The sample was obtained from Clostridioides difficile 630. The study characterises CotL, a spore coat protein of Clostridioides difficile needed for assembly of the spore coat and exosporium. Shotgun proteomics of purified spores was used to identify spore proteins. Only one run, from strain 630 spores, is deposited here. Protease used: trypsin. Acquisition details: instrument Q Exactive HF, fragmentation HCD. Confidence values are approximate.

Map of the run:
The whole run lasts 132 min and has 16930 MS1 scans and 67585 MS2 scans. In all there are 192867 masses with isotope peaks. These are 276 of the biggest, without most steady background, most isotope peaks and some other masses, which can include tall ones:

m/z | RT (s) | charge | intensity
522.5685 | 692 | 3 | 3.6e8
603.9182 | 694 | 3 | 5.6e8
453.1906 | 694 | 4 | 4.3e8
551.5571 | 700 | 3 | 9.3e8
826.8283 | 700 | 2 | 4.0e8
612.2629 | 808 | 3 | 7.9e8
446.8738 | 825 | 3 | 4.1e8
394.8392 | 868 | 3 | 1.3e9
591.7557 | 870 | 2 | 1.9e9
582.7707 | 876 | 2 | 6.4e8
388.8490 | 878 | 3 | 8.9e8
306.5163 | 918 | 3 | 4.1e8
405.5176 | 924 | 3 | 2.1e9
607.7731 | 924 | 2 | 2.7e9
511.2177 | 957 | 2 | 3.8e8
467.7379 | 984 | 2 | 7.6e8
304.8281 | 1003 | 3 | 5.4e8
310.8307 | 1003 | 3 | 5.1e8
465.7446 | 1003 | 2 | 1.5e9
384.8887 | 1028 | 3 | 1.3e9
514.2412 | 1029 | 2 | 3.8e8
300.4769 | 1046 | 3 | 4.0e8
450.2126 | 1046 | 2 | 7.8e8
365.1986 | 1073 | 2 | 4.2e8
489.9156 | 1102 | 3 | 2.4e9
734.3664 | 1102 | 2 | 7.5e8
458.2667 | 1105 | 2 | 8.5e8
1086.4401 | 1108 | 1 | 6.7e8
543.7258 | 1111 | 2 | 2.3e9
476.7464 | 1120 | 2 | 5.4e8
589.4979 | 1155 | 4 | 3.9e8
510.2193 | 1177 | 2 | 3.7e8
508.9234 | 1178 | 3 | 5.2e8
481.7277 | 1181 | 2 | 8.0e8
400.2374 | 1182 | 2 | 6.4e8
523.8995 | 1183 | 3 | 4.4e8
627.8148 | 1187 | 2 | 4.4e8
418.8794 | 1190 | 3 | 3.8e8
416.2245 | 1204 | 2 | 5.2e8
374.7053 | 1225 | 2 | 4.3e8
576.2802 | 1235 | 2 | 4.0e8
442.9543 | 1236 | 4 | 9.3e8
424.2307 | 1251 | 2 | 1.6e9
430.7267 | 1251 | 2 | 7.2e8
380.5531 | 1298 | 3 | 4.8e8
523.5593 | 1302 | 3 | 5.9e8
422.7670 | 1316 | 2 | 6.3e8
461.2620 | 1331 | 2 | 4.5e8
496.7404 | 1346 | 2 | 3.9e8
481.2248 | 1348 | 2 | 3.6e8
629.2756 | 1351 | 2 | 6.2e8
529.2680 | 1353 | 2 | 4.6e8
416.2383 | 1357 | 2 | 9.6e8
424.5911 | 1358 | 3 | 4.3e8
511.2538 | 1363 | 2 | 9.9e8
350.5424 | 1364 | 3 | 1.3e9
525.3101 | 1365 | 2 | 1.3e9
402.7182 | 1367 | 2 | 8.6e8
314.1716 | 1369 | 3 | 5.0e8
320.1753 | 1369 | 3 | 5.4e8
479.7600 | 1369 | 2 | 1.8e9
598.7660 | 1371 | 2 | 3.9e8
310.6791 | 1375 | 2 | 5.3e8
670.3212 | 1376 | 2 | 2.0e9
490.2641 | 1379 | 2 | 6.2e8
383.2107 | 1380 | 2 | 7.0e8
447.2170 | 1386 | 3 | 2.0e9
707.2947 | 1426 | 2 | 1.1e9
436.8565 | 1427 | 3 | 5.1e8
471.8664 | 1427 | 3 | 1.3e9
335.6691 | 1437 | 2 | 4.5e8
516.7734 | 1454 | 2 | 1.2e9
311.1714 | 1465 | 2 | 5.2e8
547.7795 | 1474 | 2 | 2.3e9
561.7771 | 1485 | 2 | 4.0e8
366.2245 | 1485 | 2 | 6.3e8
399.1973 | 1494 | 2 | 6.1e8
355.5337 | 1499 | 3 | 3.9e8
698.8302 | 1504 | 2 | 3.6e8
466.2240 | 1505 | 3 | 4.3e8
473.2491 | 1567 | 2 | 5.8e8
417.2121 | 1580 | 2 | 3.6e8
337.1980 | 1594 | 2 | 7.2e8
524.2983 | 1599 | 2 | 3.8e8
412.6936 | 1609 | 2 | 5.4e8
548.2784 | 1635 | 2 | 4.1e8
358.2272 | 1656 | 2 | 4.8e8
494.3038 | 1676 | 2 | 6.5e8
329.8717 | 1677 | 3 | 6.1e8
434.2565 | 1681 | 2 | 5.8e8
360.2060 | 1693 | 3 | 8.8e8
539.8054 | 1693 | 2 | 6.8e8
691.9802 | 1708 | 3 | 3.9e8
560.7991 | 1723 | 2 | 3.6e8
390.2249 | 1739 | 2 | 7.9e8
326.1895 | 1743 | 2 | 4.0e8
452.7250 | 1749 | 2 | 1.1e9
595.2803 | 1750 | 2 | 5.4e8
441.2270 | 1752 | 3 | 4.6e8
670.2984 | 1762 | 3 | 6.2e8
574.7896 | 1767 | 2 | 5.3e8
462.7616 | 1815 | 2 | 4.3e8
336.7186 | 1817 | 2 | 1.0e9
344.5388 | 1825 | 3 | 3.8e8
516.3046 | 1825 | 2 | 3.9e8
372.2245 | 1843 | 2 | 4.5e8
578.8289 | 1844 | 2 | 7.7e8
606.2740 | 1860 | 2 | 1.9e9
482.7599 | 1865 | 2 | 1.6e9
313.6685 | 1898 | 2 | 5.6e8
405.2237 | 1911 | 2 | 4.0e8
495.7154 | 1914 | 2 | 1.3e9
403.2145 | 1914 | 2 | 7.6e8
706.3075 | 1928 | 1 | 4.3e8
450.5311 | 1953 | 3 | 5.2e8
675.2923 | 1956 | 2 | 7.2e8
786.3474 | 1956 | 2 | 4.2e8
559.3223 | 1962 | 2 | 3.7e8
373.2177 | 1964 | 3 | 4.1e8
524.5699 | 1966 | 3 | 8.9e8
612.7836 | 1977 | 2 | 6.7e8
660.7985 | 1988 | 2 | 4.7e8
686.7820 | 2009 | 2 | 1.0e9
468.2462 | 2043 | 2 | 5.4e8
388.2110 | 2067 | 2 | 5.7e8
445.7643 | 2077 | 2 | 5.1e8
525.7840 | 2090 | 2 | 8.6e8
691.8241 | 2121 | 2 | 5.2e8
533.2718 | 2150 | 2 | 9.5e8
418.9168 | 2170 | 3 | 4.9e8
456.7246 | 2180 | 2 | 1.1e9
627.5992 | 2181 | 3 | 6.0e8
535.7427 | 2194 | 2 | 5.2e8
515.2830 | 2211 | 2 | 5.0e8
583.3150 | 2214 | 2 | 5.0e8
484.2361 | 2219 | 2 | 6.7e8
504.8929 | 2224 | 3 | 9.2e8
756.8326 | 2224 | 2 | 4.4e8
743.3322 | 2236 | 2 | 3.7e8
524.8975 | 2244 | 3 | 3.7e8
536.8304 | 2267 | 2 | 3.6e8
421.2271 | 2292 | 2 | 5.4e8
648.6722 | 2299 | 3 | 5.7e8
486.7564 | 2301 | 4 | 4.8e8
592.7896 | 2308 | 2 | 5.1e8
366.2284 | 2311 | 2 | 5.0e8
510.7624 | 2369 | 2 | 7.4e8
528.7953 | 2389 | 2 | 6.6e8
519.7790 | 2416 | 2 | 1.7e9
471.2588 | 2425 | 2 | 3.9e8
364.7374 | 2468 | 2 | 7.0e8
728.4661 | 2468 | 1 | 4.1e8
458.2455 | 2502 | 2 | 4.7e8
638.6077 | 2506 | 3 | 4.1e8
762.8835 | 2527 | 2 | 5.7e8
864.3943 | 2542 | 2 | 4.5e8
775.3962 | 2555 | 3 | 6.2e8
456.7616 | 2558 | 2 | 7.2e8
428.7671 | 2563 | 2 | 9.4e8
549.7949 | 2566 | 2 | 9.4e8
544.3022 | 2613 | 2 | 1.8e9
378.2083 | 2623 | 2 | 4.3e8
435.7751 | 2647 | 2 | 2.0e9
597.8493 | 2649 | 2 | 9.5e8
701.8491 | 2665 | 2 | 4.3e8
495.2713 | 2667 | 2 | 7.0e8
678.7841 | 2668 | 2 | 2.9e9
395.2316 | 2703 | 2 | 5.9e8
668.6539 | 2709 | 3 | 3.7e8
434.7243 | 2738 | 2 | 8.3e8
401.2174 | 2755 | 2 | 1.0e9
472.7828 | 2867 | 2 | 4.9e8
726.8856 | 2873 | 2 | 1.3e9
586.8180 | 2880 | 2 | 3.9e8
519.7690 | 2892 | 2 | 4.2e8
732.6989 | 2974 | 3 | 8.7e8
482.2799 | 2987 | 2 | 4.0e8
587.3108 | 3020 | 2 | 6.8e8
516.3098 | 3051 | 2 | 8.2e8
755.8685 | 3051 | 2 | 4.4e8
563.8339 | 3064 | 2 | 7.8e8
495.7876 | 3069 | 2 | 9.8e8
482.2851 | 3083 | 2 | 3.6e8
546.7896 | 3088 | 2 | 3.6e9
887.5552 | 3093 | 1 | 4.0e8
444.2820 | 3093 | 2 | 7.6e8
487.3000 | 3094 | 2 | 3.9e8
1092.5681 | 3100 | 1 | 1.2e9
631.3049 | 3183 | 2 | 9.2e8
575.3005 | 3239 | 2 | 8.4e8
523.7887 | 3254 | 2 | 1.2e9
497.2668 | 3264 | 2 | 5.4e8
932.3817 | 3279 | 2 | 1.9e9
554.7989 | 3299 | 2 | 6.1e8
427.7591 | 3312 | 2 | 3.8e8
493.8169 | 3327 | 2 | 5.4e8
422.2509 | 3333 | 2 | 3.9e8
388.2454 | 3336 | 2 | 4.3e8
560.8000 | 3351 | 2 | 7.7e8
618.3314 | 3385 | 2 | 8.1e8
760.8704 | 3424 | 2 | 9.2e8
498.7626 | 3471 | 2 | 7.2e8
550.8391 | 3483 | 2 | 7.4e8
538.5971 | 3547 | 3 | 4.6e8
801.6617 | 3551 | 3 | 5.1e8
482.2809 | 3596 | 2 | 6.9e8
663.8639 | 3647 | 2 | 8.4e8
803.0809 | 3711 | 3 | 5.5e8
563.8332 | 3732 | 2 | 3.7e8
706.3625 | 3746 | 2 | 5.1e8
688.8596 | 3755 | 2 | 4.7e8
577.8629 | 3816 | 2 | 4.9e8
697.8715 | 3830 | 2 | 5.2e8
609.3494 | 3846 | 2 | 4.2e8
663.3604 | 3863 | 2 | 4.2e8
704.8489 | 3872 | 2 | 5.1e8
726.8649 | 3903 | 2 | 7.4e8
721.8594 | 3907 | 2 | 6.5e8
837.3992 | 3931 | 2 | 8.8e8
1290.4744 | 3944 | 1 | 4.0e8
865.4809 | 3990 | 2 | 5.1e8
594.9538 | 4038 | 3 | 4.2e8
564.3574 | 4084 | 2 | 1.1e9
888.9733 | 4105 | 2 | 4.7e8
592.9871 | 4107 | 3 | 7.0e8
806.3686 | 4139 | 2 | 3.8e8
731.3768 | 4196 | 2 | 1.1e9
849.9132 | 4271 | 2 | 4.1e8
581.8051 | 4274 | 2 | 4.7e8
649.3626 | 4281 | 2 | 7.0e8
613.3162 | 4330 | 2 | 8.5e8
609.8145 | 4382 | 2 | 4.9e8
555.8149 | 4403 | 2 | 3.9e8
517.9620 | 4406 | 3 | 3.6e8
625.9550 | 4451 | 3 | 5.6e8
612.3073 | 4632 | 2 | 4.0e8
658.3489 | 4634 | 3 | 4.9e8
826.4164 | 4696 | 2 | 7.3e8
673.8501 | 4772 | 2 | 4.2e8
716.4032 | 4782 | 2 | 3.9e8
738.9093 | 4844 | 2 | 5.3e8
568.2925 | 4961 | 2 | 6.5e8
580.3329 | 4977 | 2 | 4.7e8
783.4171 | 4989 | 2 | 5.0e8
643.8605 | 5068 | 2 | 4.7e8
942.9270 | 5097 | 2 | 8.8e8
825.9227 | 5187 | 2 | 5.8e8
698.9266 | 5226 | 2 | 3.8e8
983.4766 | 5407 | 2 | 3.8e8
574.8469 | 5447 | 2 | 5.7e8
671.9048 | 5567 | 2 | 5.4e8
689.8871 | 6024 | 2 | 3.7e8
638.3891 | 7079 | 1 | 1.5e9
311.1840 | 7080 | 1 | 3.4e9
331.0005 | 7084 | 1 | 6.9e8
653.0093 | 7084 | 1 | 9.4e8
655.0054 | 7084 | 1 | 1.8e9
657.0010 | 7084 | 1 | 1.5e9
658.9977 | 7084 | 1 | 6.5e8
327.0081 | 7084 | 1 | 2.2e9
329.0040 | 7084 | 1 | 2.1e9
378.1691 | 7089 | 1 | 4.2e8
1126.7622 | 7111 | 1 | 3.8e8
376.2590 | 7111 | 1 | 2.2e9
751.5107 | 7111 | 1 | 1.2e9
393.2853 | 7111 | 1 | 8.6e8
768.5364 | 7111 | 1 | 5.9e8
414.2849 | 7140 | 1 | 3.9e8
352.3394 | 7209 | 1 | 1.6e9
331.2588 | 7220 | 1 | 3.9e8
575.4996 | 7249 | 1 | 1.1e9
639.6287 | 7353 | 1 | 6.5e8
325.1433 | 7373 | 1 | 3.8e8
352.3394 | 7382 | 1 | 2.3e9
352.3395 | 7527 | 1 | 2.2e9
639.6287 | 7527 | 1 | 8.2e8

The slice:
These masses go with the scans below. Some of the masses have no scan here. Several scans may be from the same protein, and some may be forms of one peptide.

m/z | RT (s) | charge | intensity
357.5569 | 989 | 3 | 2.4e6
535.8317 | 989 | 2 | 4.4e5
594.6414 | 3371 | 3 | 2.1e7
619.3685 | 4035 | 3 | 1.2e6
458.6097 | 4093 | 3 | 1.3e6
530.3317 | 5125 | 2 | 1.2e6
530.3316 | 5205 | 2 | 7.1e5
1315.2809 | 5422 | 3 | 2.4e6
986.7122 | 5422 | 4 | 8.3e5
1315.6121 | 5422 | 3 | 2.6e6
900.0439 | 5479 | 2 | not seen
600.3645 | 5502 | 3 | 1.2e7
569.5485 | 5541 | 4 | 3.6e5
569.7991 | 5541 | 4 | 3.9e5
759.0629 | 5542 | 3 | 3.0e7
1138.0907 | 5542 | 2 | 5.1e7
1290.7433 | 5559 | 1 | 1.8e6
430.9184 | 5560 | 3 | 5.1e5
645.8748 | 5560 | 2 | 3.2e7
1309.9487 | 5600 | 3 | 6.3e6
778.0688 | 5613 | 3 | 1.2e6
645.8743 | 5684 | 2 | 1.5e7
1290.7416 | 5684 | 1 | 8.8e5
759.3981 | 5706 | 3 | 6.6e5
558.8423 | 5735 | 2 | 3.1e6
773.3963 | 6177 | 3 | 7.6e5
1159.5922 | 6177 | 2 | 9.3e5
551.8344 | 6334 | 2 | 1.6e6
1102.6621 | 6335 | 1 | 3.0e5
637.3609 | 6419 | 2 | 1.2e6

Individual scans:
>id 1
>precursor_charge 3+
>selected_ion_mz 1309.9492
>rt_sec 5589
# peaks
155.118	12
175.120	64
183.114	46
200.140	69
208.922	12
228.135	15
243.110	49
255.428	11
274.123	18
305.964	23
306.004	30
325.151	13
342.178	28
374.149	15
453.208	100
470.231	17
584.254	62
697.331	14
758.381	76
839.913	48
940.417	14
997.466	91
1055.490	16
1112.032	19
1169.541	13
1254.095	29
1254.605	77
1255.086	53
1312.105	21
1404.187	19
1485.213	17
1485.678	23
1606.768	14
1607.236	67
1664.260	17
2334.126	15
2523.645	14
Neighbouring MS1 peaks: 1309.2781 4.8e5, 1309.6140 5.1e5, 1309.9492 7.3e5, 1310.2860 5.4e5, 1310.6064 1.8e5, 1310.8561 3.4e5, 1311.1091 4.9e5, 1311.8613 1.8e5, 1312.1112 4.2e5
Fragment assignments: y1 +R = 175.120, y6 = 758.381, y16++ = 839.913, y18++ +WE = 997.466, y23++ = 1254.095, y27++ = 1485.213, y29++ +NE = 1606.768, b2 +QV = 228.135, b3 +N = 342.178, b4 +Q = 470.231, b3-NH3 = 325.151, b4-NH3 = 453.208, b5-NH3 = 584.254, b6-NH3 = 697.331, b8-NH3 = 940.417, a2 = 200.140, NQ internal = 243.110, NQM internal = 374.149, y23++ isotope = 1254.605
Potential peptides:
1. QVNQMINEYALDGIDIDWEYPGSSASGITSRPQDR as its M+2 isotope	55%
2. QVNQMIN(deam)EYALDGIDIDWEYPGSSASGITSRPQDR as its M+1 isotope	20%
3. QVNQMINEYALDGIDIDWEYPGSSASGITSRPQ(deam)DR as its M+1 isotope	10%
Either deamidation, or the instrument picked a heavier isotope.

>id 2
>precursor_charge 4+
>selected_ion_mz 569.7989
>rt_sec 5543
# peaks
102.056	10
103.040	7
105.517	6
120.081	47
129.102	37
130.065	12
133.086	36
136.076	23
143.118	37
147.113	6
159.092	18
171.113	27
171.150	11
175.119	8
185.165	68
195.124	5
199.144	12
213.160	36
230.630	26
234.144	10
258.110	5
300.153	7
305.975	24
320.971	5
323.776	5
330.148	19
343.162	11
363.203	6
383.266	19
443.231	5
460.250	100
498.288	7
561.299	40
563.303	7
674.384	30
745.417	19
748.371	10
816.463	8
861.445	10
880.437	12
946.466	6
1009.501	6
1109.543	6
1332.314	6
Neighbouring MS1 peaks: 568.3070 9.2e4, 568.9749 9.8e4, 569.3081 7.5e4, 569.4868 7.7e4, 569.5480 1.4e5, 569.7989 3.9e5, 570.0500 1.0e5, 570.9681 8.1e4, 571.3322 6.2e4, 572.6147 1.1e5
Fragment assignments: y1 +R = 175.119, y3 +TS = 363.203, y4 +P = 460.250, y4++ = 230.630, y5 +T = 561.299, y6 +L = 674.384, y7 +A = 745.417, y8 +A = 816.463, b2 +VI = 213.160, b4 +VA = 383.266, y4-NH3 = 443.231, a2 = 185.165, VA-CO internal = 143.118, VA internal = 171.113, GAE internal = 258.110, TPT internal = 300.153, imm. E = 102.056, imm. F = 120.081, imm. W = 159.092
Potential peptides:
1. VIVAIGGWGAEGFSDAALTPTSR as its M+1 isotope	90%

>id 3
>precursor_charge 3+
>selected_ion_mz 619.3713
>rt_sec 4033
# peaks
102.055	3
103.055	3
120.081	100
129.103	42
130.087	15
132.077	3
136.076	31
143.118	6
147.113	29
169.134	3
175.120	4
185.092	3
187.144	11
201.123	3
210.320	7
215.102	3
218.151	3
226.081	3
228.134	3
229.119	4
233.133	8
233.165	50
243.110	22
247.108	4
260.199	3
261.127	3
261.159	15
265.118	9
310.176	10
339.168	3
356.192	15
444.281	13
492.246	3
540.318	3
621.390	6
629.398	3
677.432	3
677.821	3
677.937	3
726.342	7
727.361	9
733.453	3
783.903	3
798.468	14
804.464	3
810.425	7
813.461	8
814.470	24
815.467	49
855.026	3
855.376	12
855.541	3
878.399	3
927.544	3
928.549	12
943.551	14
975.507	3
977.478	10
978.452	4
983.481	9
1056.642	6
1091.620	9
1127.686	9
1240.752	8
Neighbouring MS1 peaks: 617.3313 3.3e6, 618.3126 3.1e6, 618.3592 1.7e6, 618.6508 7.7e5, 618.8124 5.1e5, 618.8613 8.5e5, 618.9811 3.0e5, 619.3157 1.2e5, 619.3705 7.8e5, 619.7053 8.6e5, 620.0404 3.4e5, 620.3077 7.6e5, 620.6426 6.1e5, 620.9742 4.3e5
Fragment assignments: y1 +K = 147.113, y2 +L = 260.199, y4 +PS = 444.281, y5 +K(cam) = 629.398, y7 +GE = 815.467, y8 +K = 943.551, y9 +L = 1056.642, y10 +A = 1127.686, y11 +L = 1240.752, y12++ +L = 677.432, y14++ +NQ = 798.468, y15++ +L = 855.026, b2 +FL = 261.159, y1-H2O = 129.103, y1-NH3 = 130.087, a2 = 233.165, p++ = 928.549, PS internal = 185.092, SL internal = 201.123, LN internal = 228.134, NQ internal = 243.110, LNQ internal = 356.192, imm. E = 102.055, imm. F = 120.081, y12++ isotope = 677.937
Potential peptides:
1. FLNQLLALKGEK(cam)PSLK	90%

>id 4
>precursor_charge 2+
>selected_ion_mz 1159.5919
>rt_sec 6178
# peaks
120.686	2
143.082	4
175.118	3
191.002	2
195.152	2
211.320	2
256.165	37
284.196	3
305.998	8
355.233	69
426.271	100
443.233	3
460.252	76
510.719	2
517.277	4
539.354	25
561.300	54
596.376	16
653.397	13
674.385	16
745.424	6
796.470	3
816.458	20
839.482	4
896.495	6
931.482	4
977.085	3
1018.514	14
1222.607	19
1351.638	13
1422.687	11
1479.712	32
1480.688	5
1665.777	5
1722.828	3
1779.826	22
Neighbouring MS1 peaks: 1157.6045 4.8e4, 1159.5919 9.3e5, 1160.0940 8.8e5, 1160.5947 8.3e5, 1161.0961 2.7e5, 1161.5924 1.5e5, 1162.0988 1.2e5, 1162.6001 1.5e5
Fragment assignments: y1 +R = 175.118, y4 +PTS = 460.252, y5 +T = 561.300, y6 +L = 674.385, y7 +A = 745.424, y8 +A = 816.458, y9 +D = 931.482, y10 +S = 1018.514, y12 +GF = 1222.607, y13 +E = 1351.638, y14 +A = 1422.687, y15 +G = 1479.712, y16 +W = 1665.777, y17 +G = 1722.828, y18 +G = 1779.826, b1 +(carb)-V = 143.082, b2 +I = 256.165, b3 +V = 355.233, b4 +A = 426.271, b5 +I = 539.354, b6 +G = 596.376, b7 +G = 653.397, b8 +W = 839.482, b9 +G = 896.495, IVA internal = 284.196
Potential peptides:
1. (carb)-VIVAIGGWGAEGFSDAALTPTSR	90%

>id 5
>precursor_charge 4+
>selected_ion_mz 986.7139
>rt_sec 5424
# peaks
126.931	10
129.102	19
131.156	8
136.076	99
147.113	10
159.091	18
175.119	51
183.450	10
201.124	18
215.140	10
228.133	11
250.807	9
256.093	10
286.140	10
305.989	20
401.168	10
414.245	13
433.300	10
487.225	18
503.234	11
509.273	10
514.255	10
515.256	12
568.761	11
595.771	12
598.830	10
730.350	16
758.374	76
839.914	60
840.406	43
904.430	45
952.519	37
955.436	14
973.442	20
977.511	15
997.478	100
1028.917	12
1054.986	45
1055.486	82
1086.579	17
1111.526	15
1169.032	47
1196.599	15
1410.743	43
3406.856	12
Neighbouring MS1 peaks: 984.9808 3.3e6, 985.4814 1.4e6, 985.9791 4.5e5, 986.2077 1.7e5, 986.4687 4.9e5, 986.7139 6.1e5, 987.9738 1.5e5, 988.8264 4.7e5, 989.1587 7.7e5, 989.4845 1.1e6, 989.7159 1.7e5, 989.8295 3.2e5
Fragment assignments: y1 +R = 175.119, y4 +PQD = 515.256, y15++ = 758.374, y16++ +Y = 839.914, y17++ +E = 904.430, y18++ +W = 997.478, y19++ +D = 1054.986, y20++ +I = 1111.526, y21++ +D = 1169.032, b2 +QV = 228.133, b6 = 730.350, b8 +NE = 973.442, b8-H2O = 955.436, IT internal = 215.140, LDG internal = 286.140, DGID internal = 401.168, imm. Y = 136.076, imm. W = 159.091, y19++ isotope = 1055.486
Potential peptides:
1. QVNQM(ox)INEYALDGIDIDWEYPGSSASGITSRPQDR as its M+2 isotope	90%

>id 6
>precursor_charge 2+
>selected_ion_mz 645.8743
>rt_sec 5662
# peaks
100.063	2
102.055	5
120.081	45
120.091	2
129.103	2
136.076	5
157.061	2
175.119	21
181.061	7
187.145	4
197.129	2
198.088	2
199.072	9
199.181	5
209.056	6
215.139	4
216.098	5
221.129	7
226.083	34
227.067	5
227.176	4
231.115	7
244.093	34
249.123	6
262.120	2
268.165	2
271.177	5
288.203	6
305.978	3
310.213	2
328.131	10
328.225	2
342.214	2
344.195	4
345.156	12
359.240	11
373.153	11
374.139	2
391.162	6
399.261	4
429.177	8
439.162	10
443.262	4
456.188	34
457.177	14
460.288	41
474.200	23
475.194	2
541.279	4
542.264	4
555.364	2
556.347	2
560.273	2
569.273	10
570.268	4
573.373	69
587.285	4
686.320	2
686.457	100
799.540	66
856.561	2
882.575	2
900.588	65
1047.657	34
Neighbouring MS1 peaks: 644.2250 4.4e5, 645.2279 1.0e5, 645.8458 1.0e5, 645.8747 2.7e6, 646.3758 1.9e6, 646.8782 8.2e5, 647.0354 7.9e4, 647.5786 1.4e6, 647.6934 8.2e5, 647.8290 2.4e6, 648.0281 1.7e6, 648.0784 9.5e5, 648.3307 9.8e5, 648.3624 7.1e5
Fragment assignments: y1 +R = 175.119, y2 +I = 288.203, y3 +A = 359.240, y4 +T = 460.288, y5 +L = 573.373, y6 +L = 686.457, y7 +L = 799.540, y8 +T = 900.588, y9 +F = 1047.657, b2 +EN = 244.093, b3 +F = 391.162, y2-NH3 = 271.177, y3-NH3 = 342.214, y4-NH3 = 443.262, y5-H2O = 555.364, y5-NH3 = 556.347, y8-H2O = 882.575, b2-H2O = 226.083, b2-NH3 = 227.067, b3-H2O = 373.153, b3-NH3 = 374.139, b4-H2O = 474.200, b5-H2O = 587.285, a1 = 102.055, a2 = 216.098, TL-CO internal = 187.145, TL-H2O internal = 197.129, LL-CO internal = 199.181, TL internal = 215.139, FT-CO internal = 221.129, LL internal = 227.176, FT-H2O internal = 231.115, FT internal = 249.123, NF internal = 262.120, TLL-H2O internal = 310.213, TLL internal = 328.225, LLTA internal = 399.261, imm. F = 120.081
Potential peptides:
1. ENFTLLLTAIR	99%

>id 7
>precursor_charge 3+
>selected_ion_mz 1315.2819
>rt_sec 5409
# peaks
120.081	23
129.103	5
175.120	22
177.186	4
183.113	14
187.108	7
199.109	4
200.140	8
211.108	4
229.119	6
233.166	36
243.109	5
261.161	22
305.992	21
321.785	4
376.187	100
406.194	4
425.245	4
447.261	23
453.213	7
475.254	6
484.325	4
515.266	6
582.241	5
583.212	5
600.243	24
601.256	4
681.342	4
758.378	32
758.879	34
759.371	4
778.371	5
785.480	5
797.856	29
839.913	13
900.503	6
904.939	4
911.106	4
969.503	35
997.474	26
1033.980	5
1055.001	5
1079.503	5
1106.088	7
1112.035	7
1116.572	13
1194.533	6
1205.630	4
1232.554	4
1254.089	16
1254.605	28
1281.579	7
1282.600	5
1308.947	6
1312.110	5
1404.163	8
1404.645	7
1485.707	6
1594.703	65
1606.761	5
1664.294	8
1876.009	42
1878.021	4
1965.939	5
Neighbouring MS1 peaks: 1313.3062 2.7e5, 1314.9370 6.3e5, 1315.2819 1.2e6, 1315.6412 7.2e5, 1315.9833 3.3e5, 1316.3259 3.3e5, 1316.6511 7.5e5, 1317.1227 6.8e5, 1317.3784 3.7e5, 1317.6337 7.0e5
Fragment assignments: y1 +R = 175.120, y4 +PQD = 515.266, y6 +SR = 758.378, y10 = 1116.572, y13++ +SSA = 681.342, y16++ +YPG = 839.913, y18++ +WE = 997.474, y19++ +D = 1055.001, y23++ = 1254.089, y29++ = 1606.761, b2-NH3 = 211.108, b4-NH3 = 453.213, b5-NH3 = 600.243, a2 = 200.140, p-NH3+++ = 1308.947
Potential peptides:
1. QVNQM(ox)INEYALDGIDIDWEYPGSSASGITSRPQDR as its M+2 isotope	85%

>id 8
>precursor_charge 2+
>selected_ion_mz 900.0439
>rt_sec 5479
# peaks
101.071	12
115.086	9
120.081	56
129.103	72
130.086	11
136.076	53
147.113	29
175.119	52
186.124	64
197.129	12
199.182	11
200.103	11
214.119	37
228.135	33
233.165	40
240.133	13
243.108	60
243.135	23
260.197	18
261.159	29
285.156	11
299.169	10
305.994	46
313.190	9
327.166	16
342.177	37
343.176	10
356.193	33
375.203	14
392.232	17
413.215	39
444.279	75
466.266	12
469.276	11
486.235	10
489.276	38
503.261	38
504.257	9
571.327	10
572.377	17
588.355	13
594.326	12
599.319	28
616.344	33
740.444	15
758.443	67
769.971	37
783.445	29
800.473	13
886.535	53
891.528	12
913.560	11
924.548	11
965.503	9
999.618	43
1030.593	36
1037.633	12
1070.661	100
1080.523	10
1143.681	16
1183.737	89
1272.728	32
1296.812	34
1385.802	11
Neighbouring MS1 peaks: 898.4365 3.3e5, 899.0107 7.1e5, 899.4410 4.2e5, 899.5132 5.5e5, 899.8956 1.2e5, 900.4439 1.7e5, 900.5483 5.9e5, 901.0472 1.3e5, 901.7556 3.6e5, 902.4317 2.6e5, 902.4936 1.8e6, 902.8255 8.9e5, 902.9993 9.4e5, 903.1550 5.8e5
Relative to scan 3, this peptide measures about 57.02 Da lighter. Shared peaks include scan 3's b2, y1, y2 and y4. Moved by the same mass: that scan's y5 to 572.377, y7 to 758.443, y8 to 886.535, y9 to 999.618, y10 to 1070.661.
Fragment assignments: y1 +K = 147.113, y2 +L = 260.197, y4 +PS = 444.279, y5 +K = 572.377, y7 +GE = 758.443, y8 +K = 886.535, y9 +L = 999.618, y10 +A = 1070.661, y11 +L = 1183.737, y12 +L = 1296.812, y14++ +NQ = 769.971, b2 +FL = 261.159, b3 +N = 375.203, b4 +Q = 503.261, b5 +L = 616.344, b7 +LA = 800.473, b8 +L = 913.560, y1-H2O = 129.103, y1-NH3 = 130.086, y7-H2O = 740.444, b4-NH3 = 486.235, b5-NH3 = 599.319, b7-NH3 = 783.445, a2 = 233.165, p-NH3++ = 891.528, KG internal = 186.124, LN internal = 228.135, NQ internal = 243.108, LNQ internal = 356.193, LNQL internal = 469.276, imm. Q = 101.071, imm. F = 120.081
Potential peptides:
1. FLNQLLALKGEKPSLK	99%

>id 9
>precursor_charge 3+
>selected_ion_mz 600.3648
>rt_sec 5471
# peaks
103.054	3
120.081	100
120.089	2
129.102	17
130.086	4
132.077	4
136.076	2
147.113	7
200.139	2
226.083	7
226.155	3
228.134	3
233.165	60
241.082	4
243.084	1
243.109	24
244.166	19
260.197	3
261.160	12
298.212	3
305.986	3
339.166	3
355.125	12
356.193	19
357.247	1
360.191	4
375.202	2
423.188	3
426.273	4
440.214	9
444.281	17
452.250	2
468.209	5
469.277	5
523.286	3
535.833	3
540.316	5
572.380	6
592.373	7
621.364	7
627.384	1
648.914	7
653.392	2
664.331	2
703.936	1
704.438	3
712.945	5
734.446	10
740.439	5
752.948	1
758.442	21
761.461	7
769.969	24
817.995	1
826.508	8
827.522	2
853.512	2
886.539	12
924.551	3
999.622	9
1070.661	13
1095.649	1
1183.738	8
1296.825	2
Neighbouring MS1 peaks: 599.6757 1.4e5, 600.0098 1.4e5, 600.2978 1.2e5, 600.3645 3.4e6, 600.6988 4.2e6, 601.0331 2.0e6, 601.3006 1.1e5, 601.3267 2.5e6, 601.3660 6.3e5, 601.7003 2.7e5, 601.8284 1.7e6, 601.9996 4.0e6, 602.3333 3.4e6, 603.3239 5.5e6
Same neutral mass as scan 8, at another charge and at about the same time. The peaks in common include that scan's y5, y7, y8, y9, y10, y11, y12 and y14++.
Fragment assignments: y1 +K = 147.113, y2 +L = 260.197, y4 +PS = 444.281, y5 +K = 572.380, y7 +GE = 758.442, y8 +K = 886.539, y9 +L = 999.622, y10 +A = 1070.661, y10++ = 535.833, y11 +L = 1183.738, y11++ = 592.373, y12 +L = 1296.825, y12++ = 648.914, y13++ +Q = 712.945, y14++ +N = 769.969, y15++ +L = 826.508, b2 +FL = 261.160, b3 +N = 375.202, y1-H2O = 129.102, y1-NH3 = 130.086, y4-H2O = 426.273, y7-H2O = 740.439, y13-H2O++ = 703.936, y13-NH3++ = 704.438, y14-NH3++ = 761.461, b15-H2O++ = 817.995, a2 = 233.165, LN-CO internal = 200.139, KP internal = 226.155, LN internal = 228.134, NQ internal = 243.109, LLA internal = 298.212, LNQ internal = 356.193, LNQL internal = 469.277, imm. F = 120.081
Potential peptides:
1. FLNQLLALKGEKPSLK	99%

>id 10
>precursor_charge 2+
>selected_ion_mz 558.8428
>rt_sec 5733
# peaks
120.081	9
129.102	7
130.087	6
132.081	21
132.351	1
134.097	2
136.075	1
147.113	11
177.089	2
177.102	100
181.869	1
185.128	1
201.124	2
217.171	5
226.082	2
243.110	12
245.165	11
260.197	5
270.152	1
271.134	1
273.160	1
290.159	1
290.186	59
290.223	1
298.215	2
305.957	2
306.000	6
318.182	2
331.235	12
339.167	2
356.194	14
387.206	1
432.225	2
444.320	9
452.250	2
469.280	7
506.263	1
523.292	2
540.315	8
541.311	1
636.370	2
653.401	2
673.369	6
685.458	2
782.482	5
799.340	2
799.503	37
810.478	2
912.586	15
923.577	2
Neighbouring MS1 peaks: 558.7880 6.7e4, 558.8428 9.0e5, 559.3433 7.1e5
Fragment assignments: y1 +K = 147.113, y2 +L = 260.197, y3 +A = 331.235, y4 +L = 444.320, y6 +QL = 685.458, y7 +N = 799.503, y8 +L = 912.586, b2 +(cam)-FL = 318.182, b3 +N = 432.225, b5 +QL = 673.369, y1-H2O = 129.102, y1-NH3 = 130.087, y7-NH3 = 782.482, a1 = 177.102, a2 = 290.186, LA internal = 185.128, NQ internal = 243.110, LLA internal = 298.215, LNQ internal = 356.194, LNQL internal = 469.280, imm. F = 120.081
Potential peptides:
1. (cam)-FLNQLLALK	85%

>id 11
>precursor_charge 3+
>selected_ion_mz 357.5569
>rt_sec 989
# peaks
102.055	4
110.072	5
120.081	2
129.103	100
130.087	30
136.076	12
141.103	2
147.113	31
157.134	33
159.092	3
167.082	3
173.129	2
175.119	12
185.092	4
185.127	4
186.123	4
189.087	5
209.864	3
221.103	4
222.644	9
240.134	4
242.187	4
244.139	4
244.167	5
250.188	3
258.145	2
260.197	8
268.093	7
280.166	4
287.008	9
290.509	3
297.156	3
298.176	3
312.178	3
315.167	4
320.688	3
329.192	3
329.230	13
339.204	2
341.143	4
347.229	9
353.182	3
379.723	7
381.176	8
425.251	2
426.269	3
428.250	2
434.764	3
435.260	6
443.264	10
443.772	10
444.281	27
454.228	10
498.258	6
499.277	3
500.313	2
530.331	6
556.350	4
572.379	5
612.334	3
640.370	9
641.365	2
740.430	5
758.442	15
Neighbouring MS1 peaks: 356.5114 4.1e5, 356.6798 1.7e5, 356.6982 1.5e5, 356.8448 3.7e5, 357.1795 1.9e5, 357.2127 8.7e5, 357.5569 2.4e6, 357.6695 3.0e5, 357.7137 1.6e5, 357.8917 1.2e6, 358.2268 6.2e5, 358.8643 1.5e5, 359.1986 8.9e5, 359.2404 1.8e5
Against scan 9, the neutral mass is about 728.42 Da lighter. Recurring here: scan 9's y1, y2, y4, y5 and y7.
Fragment assignments: y1 +K = 147.113, y2 +L = 260.197, y3 +S = 347.229, y4 +P = 444.281, y4++ = 222.644, y5 +K = 572.379, y7 +GE = 758.442, y7++ = 379.723, y8++ +K = 443.772, y9++ +L = 500.313, b2 +AL = 185.127, y1-H2O = 129.103, y1-NH3 = 130.087, y2-H2O = 242.187, y4-H2O = 426.269, y7-H2O = 740.430, y8-H2O++ = 434.764, y8-NH3++ = 435.260, a2 = 157.134, PSL-H2O internal = 280.166, KGE-H2O internal = 297.156, PSL internal = 298.176, KGE internal = 315.167, LKGE internal = 428.250, KGEK internal = 443.264, imm. E = 102.055
Potential peptides:
1. ALKGEKPSLK	99%

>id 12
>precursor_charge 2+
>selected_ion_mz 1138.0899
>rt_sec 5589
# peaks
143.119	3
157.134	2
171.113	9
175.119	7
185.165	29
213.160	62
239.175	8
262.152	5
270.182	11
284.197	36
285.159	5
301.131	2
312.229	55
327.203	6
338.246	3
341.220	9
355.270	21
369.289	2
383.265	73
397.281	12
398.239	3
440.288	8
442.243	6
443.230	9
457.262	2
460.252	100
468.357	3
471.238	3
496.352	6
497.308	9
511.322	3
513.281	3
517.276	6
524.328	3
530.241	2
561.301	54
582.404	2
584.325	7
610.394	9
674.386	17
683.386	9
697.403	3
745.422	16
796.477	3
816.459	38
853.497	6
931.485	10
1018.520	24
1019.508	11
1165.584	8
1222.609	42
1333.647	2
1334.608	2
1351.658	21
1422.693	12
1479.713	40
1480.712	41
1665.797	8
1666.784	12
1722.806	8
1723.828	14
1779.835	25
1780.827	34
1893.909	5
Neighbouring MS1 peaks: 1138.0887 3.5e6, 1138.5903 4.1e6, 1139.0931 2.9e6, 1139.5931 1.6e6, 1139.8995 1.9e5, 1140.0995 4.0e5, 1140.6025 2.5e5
Against scan 4, this peptide measures about 43.00 Da lighter. Shared peaks include that scan's y10, y12, y13, y14, y15, y16, y17 and y18. Moved by the same mass: scan 4's b2 to 213.160, b3 to 312.229, b4 to 383.265, b5 to 496.352, b7 to 610.394.
Fragment assignments: y1 +R = 175.119, y2 +S = 262.152, y4 +PT = 460.252, y5 +T = 561.301, y6 +L = 674.386, y7 +A = 745.422, y8 +A = 816.459, y9 +D = 931.485, y10 +S = 1018.520, y11 +F = 1165.584, y12 +G = 1222.609, y13 +E = 1351.658, y14 +A = 1422.693, y15 +G = 1479.713, y16 +W = 1665.797, y17 +G = 1722.806, y18 +G = 1779.835, b2 +VI = 213.160, b3 +V = 312.229, b4 +A = 383.265, b5 +I = 496.352, b7 +GG = 610.394, b8 +W = 796.477, b9 +G = 853.497, y4-H2O = 442.243, y4-NH3 = 443.230, y13-H2O = 1333.647, a2 = 185.165, a4 = 355.270, a5 = 468.357, VA-CO internal = 143.119, VA internal = 171.113, IVA internal = 284.197, GGW internal = 301.131, VAIG internal = 341.220, IVAI internal = 397.281, y15 isotope = 1480.712, y18 isotope = 1780.827
Potential peptides:
1. VIVAIGGWGAEGFSDAALTPTSR	99%

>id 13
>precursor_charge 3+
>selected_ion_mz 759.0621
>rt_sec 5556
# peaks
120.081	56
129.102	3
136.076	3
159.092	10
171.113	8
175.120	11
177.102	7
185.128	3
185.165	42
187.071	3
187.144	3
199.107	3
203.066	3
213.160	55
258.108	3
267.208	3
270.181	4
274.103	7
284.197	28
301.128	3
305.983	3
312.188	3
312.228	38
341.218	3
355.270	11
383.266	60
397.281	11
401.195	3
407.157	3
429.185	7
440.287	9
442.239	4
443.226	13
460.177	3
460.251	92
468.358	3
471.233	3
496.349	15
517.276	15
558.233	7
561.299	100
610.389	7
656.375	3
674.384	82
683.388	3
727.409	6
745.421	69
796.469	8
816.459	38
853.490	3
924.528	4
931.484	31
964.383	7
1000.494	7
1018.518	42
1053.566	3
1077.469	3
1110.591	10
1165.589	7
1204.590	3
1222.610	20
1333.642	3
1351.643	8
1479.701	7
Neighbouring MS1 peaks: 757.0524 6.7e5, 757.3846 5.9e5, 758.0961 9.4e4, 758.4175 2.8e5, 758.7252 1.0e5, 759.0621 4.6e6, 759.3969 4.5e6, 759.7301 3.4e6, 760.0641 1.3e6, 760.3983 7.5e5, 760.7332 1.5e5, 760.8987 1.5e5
The same neutral mass as scan 12, at another charge. Shared peaks include scan 12's y7, y8, y9, y10, y11, y12, y13 and y15.
Fragment assignments: y1 +R = 175.120, y4 +PTS = 460.251, y5 +T = 561.299, y6 +L = 674.384, y7 +A = 745.421, y8 +A = 816.459, y9 +D = 931.484, y10 +S = 1018.518, y11 +F = 1165.589, y12 +G = 1222.610, y13 +E = 1351.643, y15 +GA = 1479.701, b2 +VI = 213.160, b3 +V = 312.228, b4 +A = 383.266, b5 +I = 496.349, b7 +GG = 610.389, b8 +W = 796.469, b9 +G = 853.490, b10 +A = 924.528, b11 +E = 1053.566, b12 +G = 1110.591, y4-H2O = 442.239, y4-NH3 = 443.226, y6-H2O = 656.375, y7-H2O = 727.409, y10-H2O = 1000.494, y12-H2O = 1204.590, y13-H2O = 1333.642, a2 = 185.165, a4 = 355.270, a5 = 468.358, VA internal = 171.113, AI internal = 185.128, EG internal = 187.071, TP internal = 199.107, SD internal = 203.066, GAE internal = 258.108, SDA internal = 274.103, IVA internal = 284.197, GGW internal = 301.128, VAIG internal = 341.218, IVAI internal = 397.281, GFSD internal = 407.157, imm. F = 120.081, imm. W = 159.092
Potential peptides:
1. VIVAIGGWGAEGFSDAALTPTSR	99%

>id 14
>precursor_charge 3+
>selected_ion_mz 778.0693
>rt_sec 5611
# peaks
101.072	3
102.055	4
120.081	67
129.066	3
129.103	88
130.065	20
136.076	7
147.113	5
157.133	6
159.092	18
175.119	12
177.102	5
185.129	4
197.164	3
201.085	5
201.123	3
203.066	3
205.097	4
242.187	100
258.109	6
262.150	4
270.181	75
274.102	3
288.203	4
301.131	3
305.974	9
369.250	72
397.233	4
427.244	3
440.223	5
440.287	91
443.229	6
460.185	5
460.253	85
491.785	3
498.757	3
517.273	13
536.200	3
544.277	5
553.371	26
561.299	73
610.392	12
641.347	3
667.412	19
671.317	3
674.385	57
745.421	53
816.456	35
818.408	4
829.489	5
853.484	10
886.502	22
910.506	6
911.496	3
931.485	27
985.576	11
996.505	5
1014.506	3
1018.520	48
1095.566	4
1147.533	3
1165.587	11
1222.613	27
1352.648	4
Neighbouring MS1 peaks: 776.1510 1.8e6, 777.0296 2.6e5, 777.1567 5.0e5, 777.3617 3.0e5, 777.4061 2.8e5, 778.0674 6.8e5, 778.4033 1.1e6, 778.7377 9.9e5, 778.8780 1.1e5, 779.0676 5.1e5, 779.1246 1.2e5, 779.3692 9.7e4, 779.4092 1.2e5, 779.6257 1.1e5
Compared with scan 12, this peptide measures about 57.02 Da heavier. Shared peaks include that scan's y5, y6, y7, y8, y9, y10, y11 and y12. Moved by the same mass: scan 12's b2 to 270.181, b3 to 369.250, b4 to 440.287, b5 to 553.371, b7 to 667.412.
Fragment assignments: y1 +R = 175.119, y2 +S = 262.150, y4 +PT = 460.253, y5 +T = 561.299, y6 +L = 674.385, y7 +A = 745.421, y8 +A = 816.456, y9 +D = 931.485, y10 +S = 1018.520, y11 +F = 1165.587, y12 +G = 1222.613, b2 +(cam)-VI = 270.181, b3 +V = 369.250, b4 +A = 440.287, b5 +I = 553.371, b6 +G = 610.392, b7 +G = 667.412, b8 +W = 853.484, b9 +G = 910.506, y4-NH3 = 443.229, y5-NH3 = 544.277, a1 = 129.103, a2 = 242.187, GA-CO internal = 101.072, GA internal = 129.066, AI-CO internal = 157.133, GF-CO internal = 177.102, AI internal = 185.129, AE internal = 201.085, SD internal = 203.066, GF internal = 205.097, GAE internal = 258.109, SDA internal = 274.102, GGW internal = 301.131, imm. E = 102.055, imm. F = 120.081, imm. W = 159.092
Potential peptides:
1. (cam)-VIVAIGGWGAEGFSDAALTPTSR	75%

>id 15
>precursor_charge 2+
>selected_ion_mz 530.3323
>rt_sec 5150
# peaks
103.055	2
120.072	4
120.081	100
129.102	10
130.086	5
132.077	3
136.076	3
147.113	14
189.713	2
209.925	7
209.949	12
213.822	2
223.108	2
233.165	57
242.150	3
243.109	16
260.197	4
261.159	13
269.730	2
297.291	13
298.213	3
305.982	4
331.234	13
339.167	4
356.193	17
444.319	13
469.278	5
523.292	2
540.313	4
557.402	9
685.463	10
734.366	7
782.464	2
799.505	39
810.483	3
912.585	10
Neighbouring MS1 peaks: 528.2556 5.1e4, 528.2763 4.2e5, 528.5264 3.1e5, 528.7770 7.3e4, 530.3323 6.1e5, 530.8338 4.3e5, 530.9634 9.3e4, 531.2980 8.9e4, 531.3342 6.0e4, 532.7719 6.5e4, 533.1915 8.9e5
Relative to scan 10, this peptide measures about 57.02 Da lighter. Shared peaks include scan 10's y1, y2, y3, y4, y6, y7 and y8. Shifted by that mass: that scan's b2 to 261.159.
Fragment assignments: y1 +K = 147.113, y2 +L = 260.197, y3 +A = 331.234, y4 +L = 444.319, y5 +L = 557.402, y6 +Q = 685.463, y7 +N = 799.505, y8 +L = 912.585, b2 +FL = 261.159, y1-H2O = 129.102, y1-NH3 = 130.086, b7-H2O = 782.464, a2 = 233.165, QL internal = 242.150, NQ internal = 243.109, LLA internal = 298.213, LNQ internal = 356.193, LNQL internal = 469.278, imm. F = 120.081
Potential peptides:
1. FLNQLLALK	99%

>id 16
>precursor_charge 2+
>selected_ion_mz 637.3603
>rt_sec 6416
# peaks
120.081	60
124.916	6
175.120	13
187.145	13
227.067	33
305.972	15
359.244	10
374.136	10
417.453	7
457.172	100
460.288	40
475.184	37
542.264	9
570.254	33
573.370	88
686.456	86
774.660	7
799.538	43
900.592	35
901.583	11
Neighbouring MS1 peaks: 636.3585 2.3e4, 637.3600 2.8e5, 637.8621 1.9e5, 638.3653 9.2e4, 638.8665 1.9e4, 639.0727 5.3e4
Relative to scan 6, the neutral mass is about 17.03 Da lighter. The peaks in common include that scan's y1, y3, y4, y5, y6, y7 and y8. Moved by the same mass: scan 6's b2 to 227.067, b3 to 374.136.
Fragment assignments: y1 +R = 175.120, y3 +AI = 359.244, y4 +T = 460.288, y5 +L = 573.370, y6 +L = 686.456, y7 +L = 799.538, y8 +T = 900.592, b2 +EN(-nh3) = 227.067, b3 +F = 374.136, b4 +T = 475.184, b4-H2O = 457.172, b5-H2O = 570.254, imm. F = 120.081
Potential peptides:
1. EN(-nh3)FTLLLTAIR	75%

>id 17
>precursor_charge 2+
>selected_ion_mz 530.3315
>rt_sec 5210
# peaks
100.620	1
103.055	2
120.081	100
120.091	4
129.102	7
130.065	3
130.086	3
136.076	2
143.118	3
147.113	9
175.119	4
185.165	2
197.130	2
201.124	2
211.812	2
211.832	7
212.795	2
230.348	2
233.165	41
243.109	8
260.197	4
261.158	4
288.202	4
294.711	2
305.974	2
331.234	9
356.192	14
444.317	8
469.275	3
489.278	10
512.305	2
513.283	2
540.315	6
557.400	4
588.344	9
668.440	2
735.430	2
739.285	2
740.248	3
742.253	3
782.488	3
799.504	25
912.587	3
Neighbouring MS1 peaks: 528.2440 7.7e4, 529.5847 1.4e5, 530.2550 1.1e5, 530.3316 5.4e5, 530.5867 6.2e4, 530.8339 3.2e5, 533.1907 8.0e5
The same precursor as scan 15. The peaks in common include scan 15's b2, y1, y2, y3, y4, y5, y7 and y8.
Fragment assignments: y1 +K = 147.113, y2 +L = 260.197, y3 +A = 331.234, y4 +L = 444.317, y5 +L = 557.400, y7 +NQ = 799.504, y8 +L = 912.587, b2 +FL = 261.158, y1-H2O = 129.102, y1-NH3 = 130.086, y6-NH3 = 668.440, a2 = 233.165, NQ internal = 243.109, LNQ internal = 356.192, LNQL internal = 469.275, imm. F = 120.081
Potential peptides:
1. FLNQLLALK	99%

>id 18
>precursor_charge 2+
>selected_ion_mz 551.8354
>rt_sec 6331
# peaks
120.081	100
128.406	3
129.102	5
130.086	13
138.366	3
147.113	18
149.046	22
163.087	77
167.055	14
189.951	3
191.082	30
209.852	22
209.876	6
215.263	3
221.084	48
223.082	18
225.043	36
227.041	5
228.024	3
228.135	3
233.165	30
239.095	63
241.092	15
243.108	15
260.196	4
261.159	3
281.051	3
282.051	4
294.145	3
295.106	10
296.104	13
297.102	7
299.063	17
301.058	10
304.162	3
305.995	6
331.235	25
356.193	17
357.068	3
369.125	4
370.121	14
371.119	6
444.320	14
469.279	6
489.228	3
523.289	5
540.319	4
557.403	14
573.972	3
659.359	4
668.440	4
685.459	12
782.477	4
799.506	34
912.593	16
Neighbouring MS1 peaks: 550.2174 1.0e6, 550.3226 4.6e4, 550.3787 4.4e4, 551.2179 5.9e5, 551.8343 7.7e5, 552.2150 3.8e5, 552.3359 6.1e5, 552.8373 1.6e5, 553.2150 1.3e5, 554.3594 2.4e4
Against scan 10, this peptide measures about 14.01 Da lighter. Shared peaks include that scan's y1, y2, y3, y4, y6, y7 and y8. Moved by the same mass: scan 10's b2 to 304.162, b5 to 659.359.
Fragment assignments: y1 +K = 147.113, y2 +L = 260.196, y3 +A = 331.235, y4 +L = 444.320, y5 +L = 557.403, y6 +Q = 685.459, y7 +N = 799.506, y8 +L = 912.593, b1 +(carb)-F = 191.082, b2 +L = 304.162, b5 +NQL = 659.359, y1-H2O = 129.102, y1-NH3 = 130.086, y6-NH3 = 668.440, y7-NH3 = 782.477, a1 = 163.087, LN internal = 228.135, NQ internal = 243.108, LNQ internal = 356.193, LNQL internal = 469.279, imm. F = 120.081
Potential peptides:
1. (carb)-FLNQLLALK	90%

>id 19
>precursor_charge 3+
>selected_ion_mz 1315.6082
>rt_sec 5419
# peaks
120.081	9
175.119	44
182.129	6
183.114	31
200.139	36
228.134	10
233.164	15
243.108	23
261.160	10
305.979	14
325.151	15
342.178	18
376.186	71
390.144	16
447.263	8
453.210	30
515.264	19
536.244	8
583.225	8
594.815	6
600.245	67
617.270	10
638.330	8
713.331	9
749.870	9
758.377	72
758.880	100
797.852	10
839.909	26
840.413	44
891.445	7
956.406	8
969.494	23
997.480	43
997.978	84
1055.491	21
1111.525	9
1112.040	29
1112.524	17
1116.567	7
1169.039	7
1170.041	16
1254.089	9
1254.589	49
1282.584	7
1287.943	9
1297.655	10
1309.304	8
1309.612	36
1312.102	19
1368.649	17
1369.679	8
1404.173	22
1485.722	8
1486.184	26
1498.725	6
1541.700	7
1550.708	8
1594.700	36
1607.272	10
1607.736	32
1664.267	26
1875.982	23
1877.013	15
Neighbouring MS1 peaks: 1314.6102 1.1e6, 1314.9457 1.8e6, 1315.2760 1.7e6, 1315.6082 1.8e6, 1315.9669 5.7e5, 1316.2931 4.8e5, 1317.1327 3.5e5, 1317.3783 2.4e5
Fragment assignments: y1 +R = 175.119, y4 +PQD = 515.264, y6 +SR = 758.377, y10 = 1116.567, y16++ = 839.909, y18++ +WE = 997.480, y20++ +ID = 1111.525, y21++ +D = 1169.039, y23++ +GI = 1254.089, b2 +QV = 228.134, b3 +N = 342.178, b5 +QM(ox) = 617.270, y15-NH3 = 1498.725, y15-NH3++ = 749.870, b3-NH3 = 325.151, b4-NH3 = 453.210, b5-NH3 = 600.245, b6-NH3 = 713.331, b8-H2O = 956.406, a2 = 200.139, NQM(ox) internal = 390.144, y16++ isotope = 840.413, y18++ isotope = 997.978, y23++ isotope = 1254.589
Potential peptides:
1. QVNQM(ox)IN(deam)EYALDGIDIDWEYPGSSASGITSRPQDR as its M+2 isotope	60%
2. QVNQM(ox)INEYALDGIDIDWEYPGSSASGITSRPQ(deam)DR as its M+2 isotope	20%
3. QVNQM(ox)INEYALDGIDIDWEYPGSSASGITSRPQDR as its M+3 isotope	10%
Either deamidation, or the instrument picked a heavier isotope.

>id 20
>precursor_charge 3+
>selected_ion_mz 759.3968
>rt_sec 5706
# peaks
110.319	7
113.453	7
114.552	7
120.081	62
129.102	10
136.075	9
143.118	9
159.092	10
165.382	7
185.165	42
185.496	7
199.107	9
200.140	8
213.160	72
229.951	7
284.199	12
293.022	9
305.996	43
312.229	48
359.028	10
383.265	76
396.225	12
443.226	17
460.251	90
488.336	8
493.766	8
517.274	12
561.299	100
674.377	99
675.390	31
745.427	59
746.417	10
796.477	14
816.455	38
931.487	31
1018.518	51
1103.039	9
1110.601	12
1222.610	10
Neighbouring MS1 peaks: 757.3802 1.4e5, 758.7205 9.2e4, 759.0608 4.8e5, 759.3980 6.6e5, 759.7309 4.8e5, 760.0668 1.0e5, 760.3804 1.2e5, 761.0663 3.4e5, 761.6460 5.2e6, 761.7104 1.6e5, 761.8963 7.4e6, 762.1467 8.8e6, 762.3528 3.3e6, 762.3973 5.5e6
Fragment assignments: y4 = 460.251, y5 +T = 561.299, y6 +L = 674.377, y7 +A = 745.427, y8 +A = 816.455, y9 +D = 931.487, y10 +S = 1018.518, y12 +GF = 1222.610, b2 +VI = 213.160, b3 +V = 312.229, b4 +A = 383.265, b8 = 796.477, b12 = 1110.601, y4-NH3 = 443.226, a2 = 185.165, TP internal = 199.107, IVA internal = 284.199, imm. F = 120.081, imm. W = 159.092
Potential peptides:
1. VIVAIGGWGAEGFSDAALTPTSR as its M+1 isotope	99%

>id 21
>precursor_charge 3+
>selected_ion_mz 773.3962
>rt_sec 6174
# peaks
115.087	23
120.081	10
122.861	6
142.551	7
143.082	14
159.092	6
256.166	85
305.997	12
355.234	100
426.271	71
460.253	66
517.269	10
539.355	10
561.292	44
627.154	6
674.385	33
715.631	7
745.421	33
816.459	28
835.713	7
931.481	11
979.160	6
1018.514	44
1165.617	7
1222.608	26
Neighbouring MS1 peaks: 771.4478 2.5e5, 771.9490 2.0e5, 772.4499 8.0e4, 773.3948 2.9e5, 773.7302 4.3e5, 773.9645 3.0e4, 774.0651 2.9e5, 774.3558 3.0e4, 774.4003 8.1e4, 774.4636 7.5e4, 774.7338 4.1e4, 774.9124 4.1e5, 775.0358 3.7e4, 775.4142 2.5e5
The same neutral mass as scan 4, in a different charge state and at about the same time. Shared peaks include that scan's b5, y4, y6, y7, y8, y9, y10 and y12.
Fragment assignments: y4 = 460.253, y6 +LT = 674.385, y7 +A = 745.421, y8 +A = 816.459, y9 +D = 931.481, y10 +S = 1018.514, y12 +GF = 1222.608, b1 +(carb)-V = 143.082, b2 +I = 256.166, b3 +V = 355.234, b4 +A = 426.271, b5 +I = 539.355, a1 = 115.087, imm. F = 120.081, imm. W = 159.092
Potential peptides:
1. (carb)-VIVAIGGWGAEGFSDAALTPTSR	90%

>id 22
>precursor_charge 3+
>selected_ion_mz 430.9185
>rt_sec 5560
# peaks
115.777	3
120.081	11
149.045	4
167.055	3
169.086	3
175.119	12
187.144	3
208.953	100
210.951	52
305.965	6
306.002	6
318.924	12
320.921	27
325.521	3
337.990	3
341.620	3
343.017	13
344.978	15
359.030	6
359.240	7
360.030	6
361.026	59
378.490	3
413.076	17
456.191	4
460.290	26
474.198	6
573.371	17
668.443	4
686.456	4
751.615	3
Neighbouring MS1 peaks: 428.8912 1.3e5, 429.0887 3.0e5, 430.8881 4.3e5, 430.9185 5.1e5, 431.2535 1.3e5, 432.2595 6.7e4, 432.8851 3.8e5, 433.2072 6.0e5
Same neutral mass as scan 6, in a different charge state, but 2 min earlier. Shared peaks include scan 6's y1, y3, y4, y5 and y6.
Fragment assignments: y1 +R = 175.119, y3 +AI = 359.240, y4 +T = 460.290, y5 +L = 573.371, y6 +L = 686.456, y6-H2O = 668.443, b4-H2O = 474.198, imm. F = 120.081
Potential peptides:
1. ENFTLLLTAIR	99%

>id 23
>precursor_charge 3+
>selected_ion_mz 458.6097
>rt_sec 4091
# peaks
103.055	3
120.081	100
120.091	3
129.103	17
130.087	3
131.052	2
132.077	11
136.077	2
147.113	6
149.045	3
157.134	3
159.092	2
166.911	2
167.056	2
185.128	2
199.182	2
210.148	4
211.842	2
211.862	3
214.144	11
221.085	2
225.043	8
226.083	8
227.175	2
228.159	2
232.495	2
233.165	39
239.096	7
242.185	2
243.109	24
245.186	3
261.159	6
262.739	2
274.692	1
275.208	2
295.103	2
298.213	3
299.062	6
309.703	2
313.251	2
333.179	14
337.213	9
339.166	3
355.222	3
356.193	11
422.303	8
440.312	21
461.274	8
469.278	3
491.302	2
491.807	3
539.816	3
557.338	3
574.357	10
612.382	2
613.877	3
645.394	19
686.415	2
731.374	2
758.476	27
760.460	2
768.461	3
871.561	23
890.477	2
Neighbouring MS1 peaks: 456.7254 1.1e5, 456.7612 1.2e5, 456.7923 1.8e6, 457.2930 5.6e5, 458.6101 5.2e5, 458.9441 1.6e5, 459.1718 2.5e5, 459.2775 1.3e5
Relative to scan 15, this peptide measures about 314.16 Da heavier. Shared peaks include scan 15's b2 and y1. Shifted by that mass: scan 15's y2 to 574.357 (y5 here), y3 to 645.394 (y6 here), y4 to 758.476 (y7 here), y5 to 871.561 (y8 here).
Fragment assignments: y1 +K = 147.113, y3 +GE = 333.179, y4 +K = 461.274, y5 +L = 574.357, y6 +A = 645.394, y7 +L = 758.476, y8 +L = 871.561, y10++ +NQ = 557.338, y11++ +L = 613.877, b2 +FL = 261.159, y1-H2O = 129.103, y1-NH3 = 130.087, y9-H2O++ = 491.302, a2 = 233.165, LA-CO internal = 157.134, LA internal = 185.128, LL-CO internal = 199.182, LL internal = 227.175, LK internal = 242.185, NQ internal = 243.109, LLA internal = 298.213, LNQ internal = 356.193, LNQL internal = 469.278, imm. F = 120.081
Potential peptides:
1. FLNQLLALKGEK	99%

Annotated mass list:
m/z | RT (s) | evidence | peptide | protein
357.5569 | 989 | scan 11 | ALKGEKPSLK | cotE
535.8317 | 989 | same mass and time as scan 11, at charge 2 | ALKGEKPSLK | cotE
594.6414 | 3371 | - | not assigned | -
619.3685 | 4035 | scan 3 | FLNQLLALKGEK(cam)PSLK | cotE
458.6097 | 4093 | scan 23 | FLNQLLALKGEK | cotE
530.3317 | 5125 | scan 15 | FLNQLLALK | cotE
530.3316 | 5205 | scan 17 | FLNQLLALK | cotE
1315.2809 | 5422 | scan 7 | QVNQM(ox)INEYALDGIDIDWEYPGSSASGITSRPQDR as its M+2 isotope | cotE
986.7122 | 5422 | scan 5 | QVNQM(ox)INEYALDGIDIDWEYPGSSASGITSRPQDR as its M+2 isotope | cotE
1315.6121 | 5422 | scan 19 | QVNQM(ox)IN(deam)EYALDGIDIDWEYPGSSASGITSRPQDR as its M+2 isotope (uncertain) | cotE
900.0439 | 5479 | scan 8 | FLNQLLALKGEKPSLK | cotE
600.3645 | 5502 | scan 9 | FLNQLLALKGEKPSLK | cotE
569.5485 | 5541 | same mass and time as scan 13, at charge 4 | VIVAIGGWGAEGFSDAALTPTSR | cotE
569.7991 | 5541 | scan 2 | VIVAIGGWGAEGFSDAALTPTSR as its M+1 isotope | cotE
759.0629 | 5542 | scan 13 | VIVAIGGWGAEGFSDAALTPTSR | cotE
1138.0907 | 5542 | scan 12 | VIVAIGGWGAEGFSDAALTPTSR | cotE
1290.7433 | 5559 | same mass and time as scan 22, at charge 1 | ENFTLLLTAIR | cotE
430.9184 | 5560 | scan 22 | ENFTLLLTAIR | cotE
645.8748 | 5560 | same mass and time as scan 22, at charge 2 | ENFTLLLTAIR | cotE
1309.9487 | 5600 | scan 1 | QVNQMINEYALDGIDIDWEYPGSSASGITSRPQDR as its M+2 isotope (uncertain) | cotE
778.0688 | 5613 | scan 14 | (cam)-VIVAIGGWGAEGFSDAALTPTSR (uncertain) | cotE, if the peptide is right
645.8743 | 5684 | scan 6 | ENFTLLLTAIR | cotE
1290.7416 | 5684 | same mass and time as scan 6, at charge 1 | ENFTLLLTAIR | cotE
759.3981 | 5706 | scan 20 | VIVAIGGWGAEGFSDAALTPTSR as its M+1 isotope | cotE
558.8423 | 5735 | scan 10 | (cam)-FLNQLLALK | cotE
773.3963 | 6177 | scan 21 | (carb)-VIVAIGGWGAEGFSDAALTPTSR | cotE
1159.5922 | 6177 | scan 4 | (carb)-VIVAIGGWGAEGFSDAALTPTSR | cotE
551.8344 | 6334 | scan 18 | (carb)-FLNQLLALK | cotE
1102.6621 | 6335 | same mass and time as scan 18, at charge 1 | (carb)-FLNQLLALK | cotE
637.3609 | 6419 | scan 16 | EN(-nh3)FTLLLTAIR (uncertain) | cotE, if the peptide is right

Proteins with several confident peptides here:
- Scans 1, 2, 3, 4, 5, 6, 7, 8, 9, 10, 11, 12, 13, 15, 17, 18, 19, 20, 21, 22 and 23: 7 peptides of Peroxiredoxin (cotE, Q18BV5). These scans cover residues 422-460 and 466-511 of its 712 residues. Scans 14 and 16 may belong here too.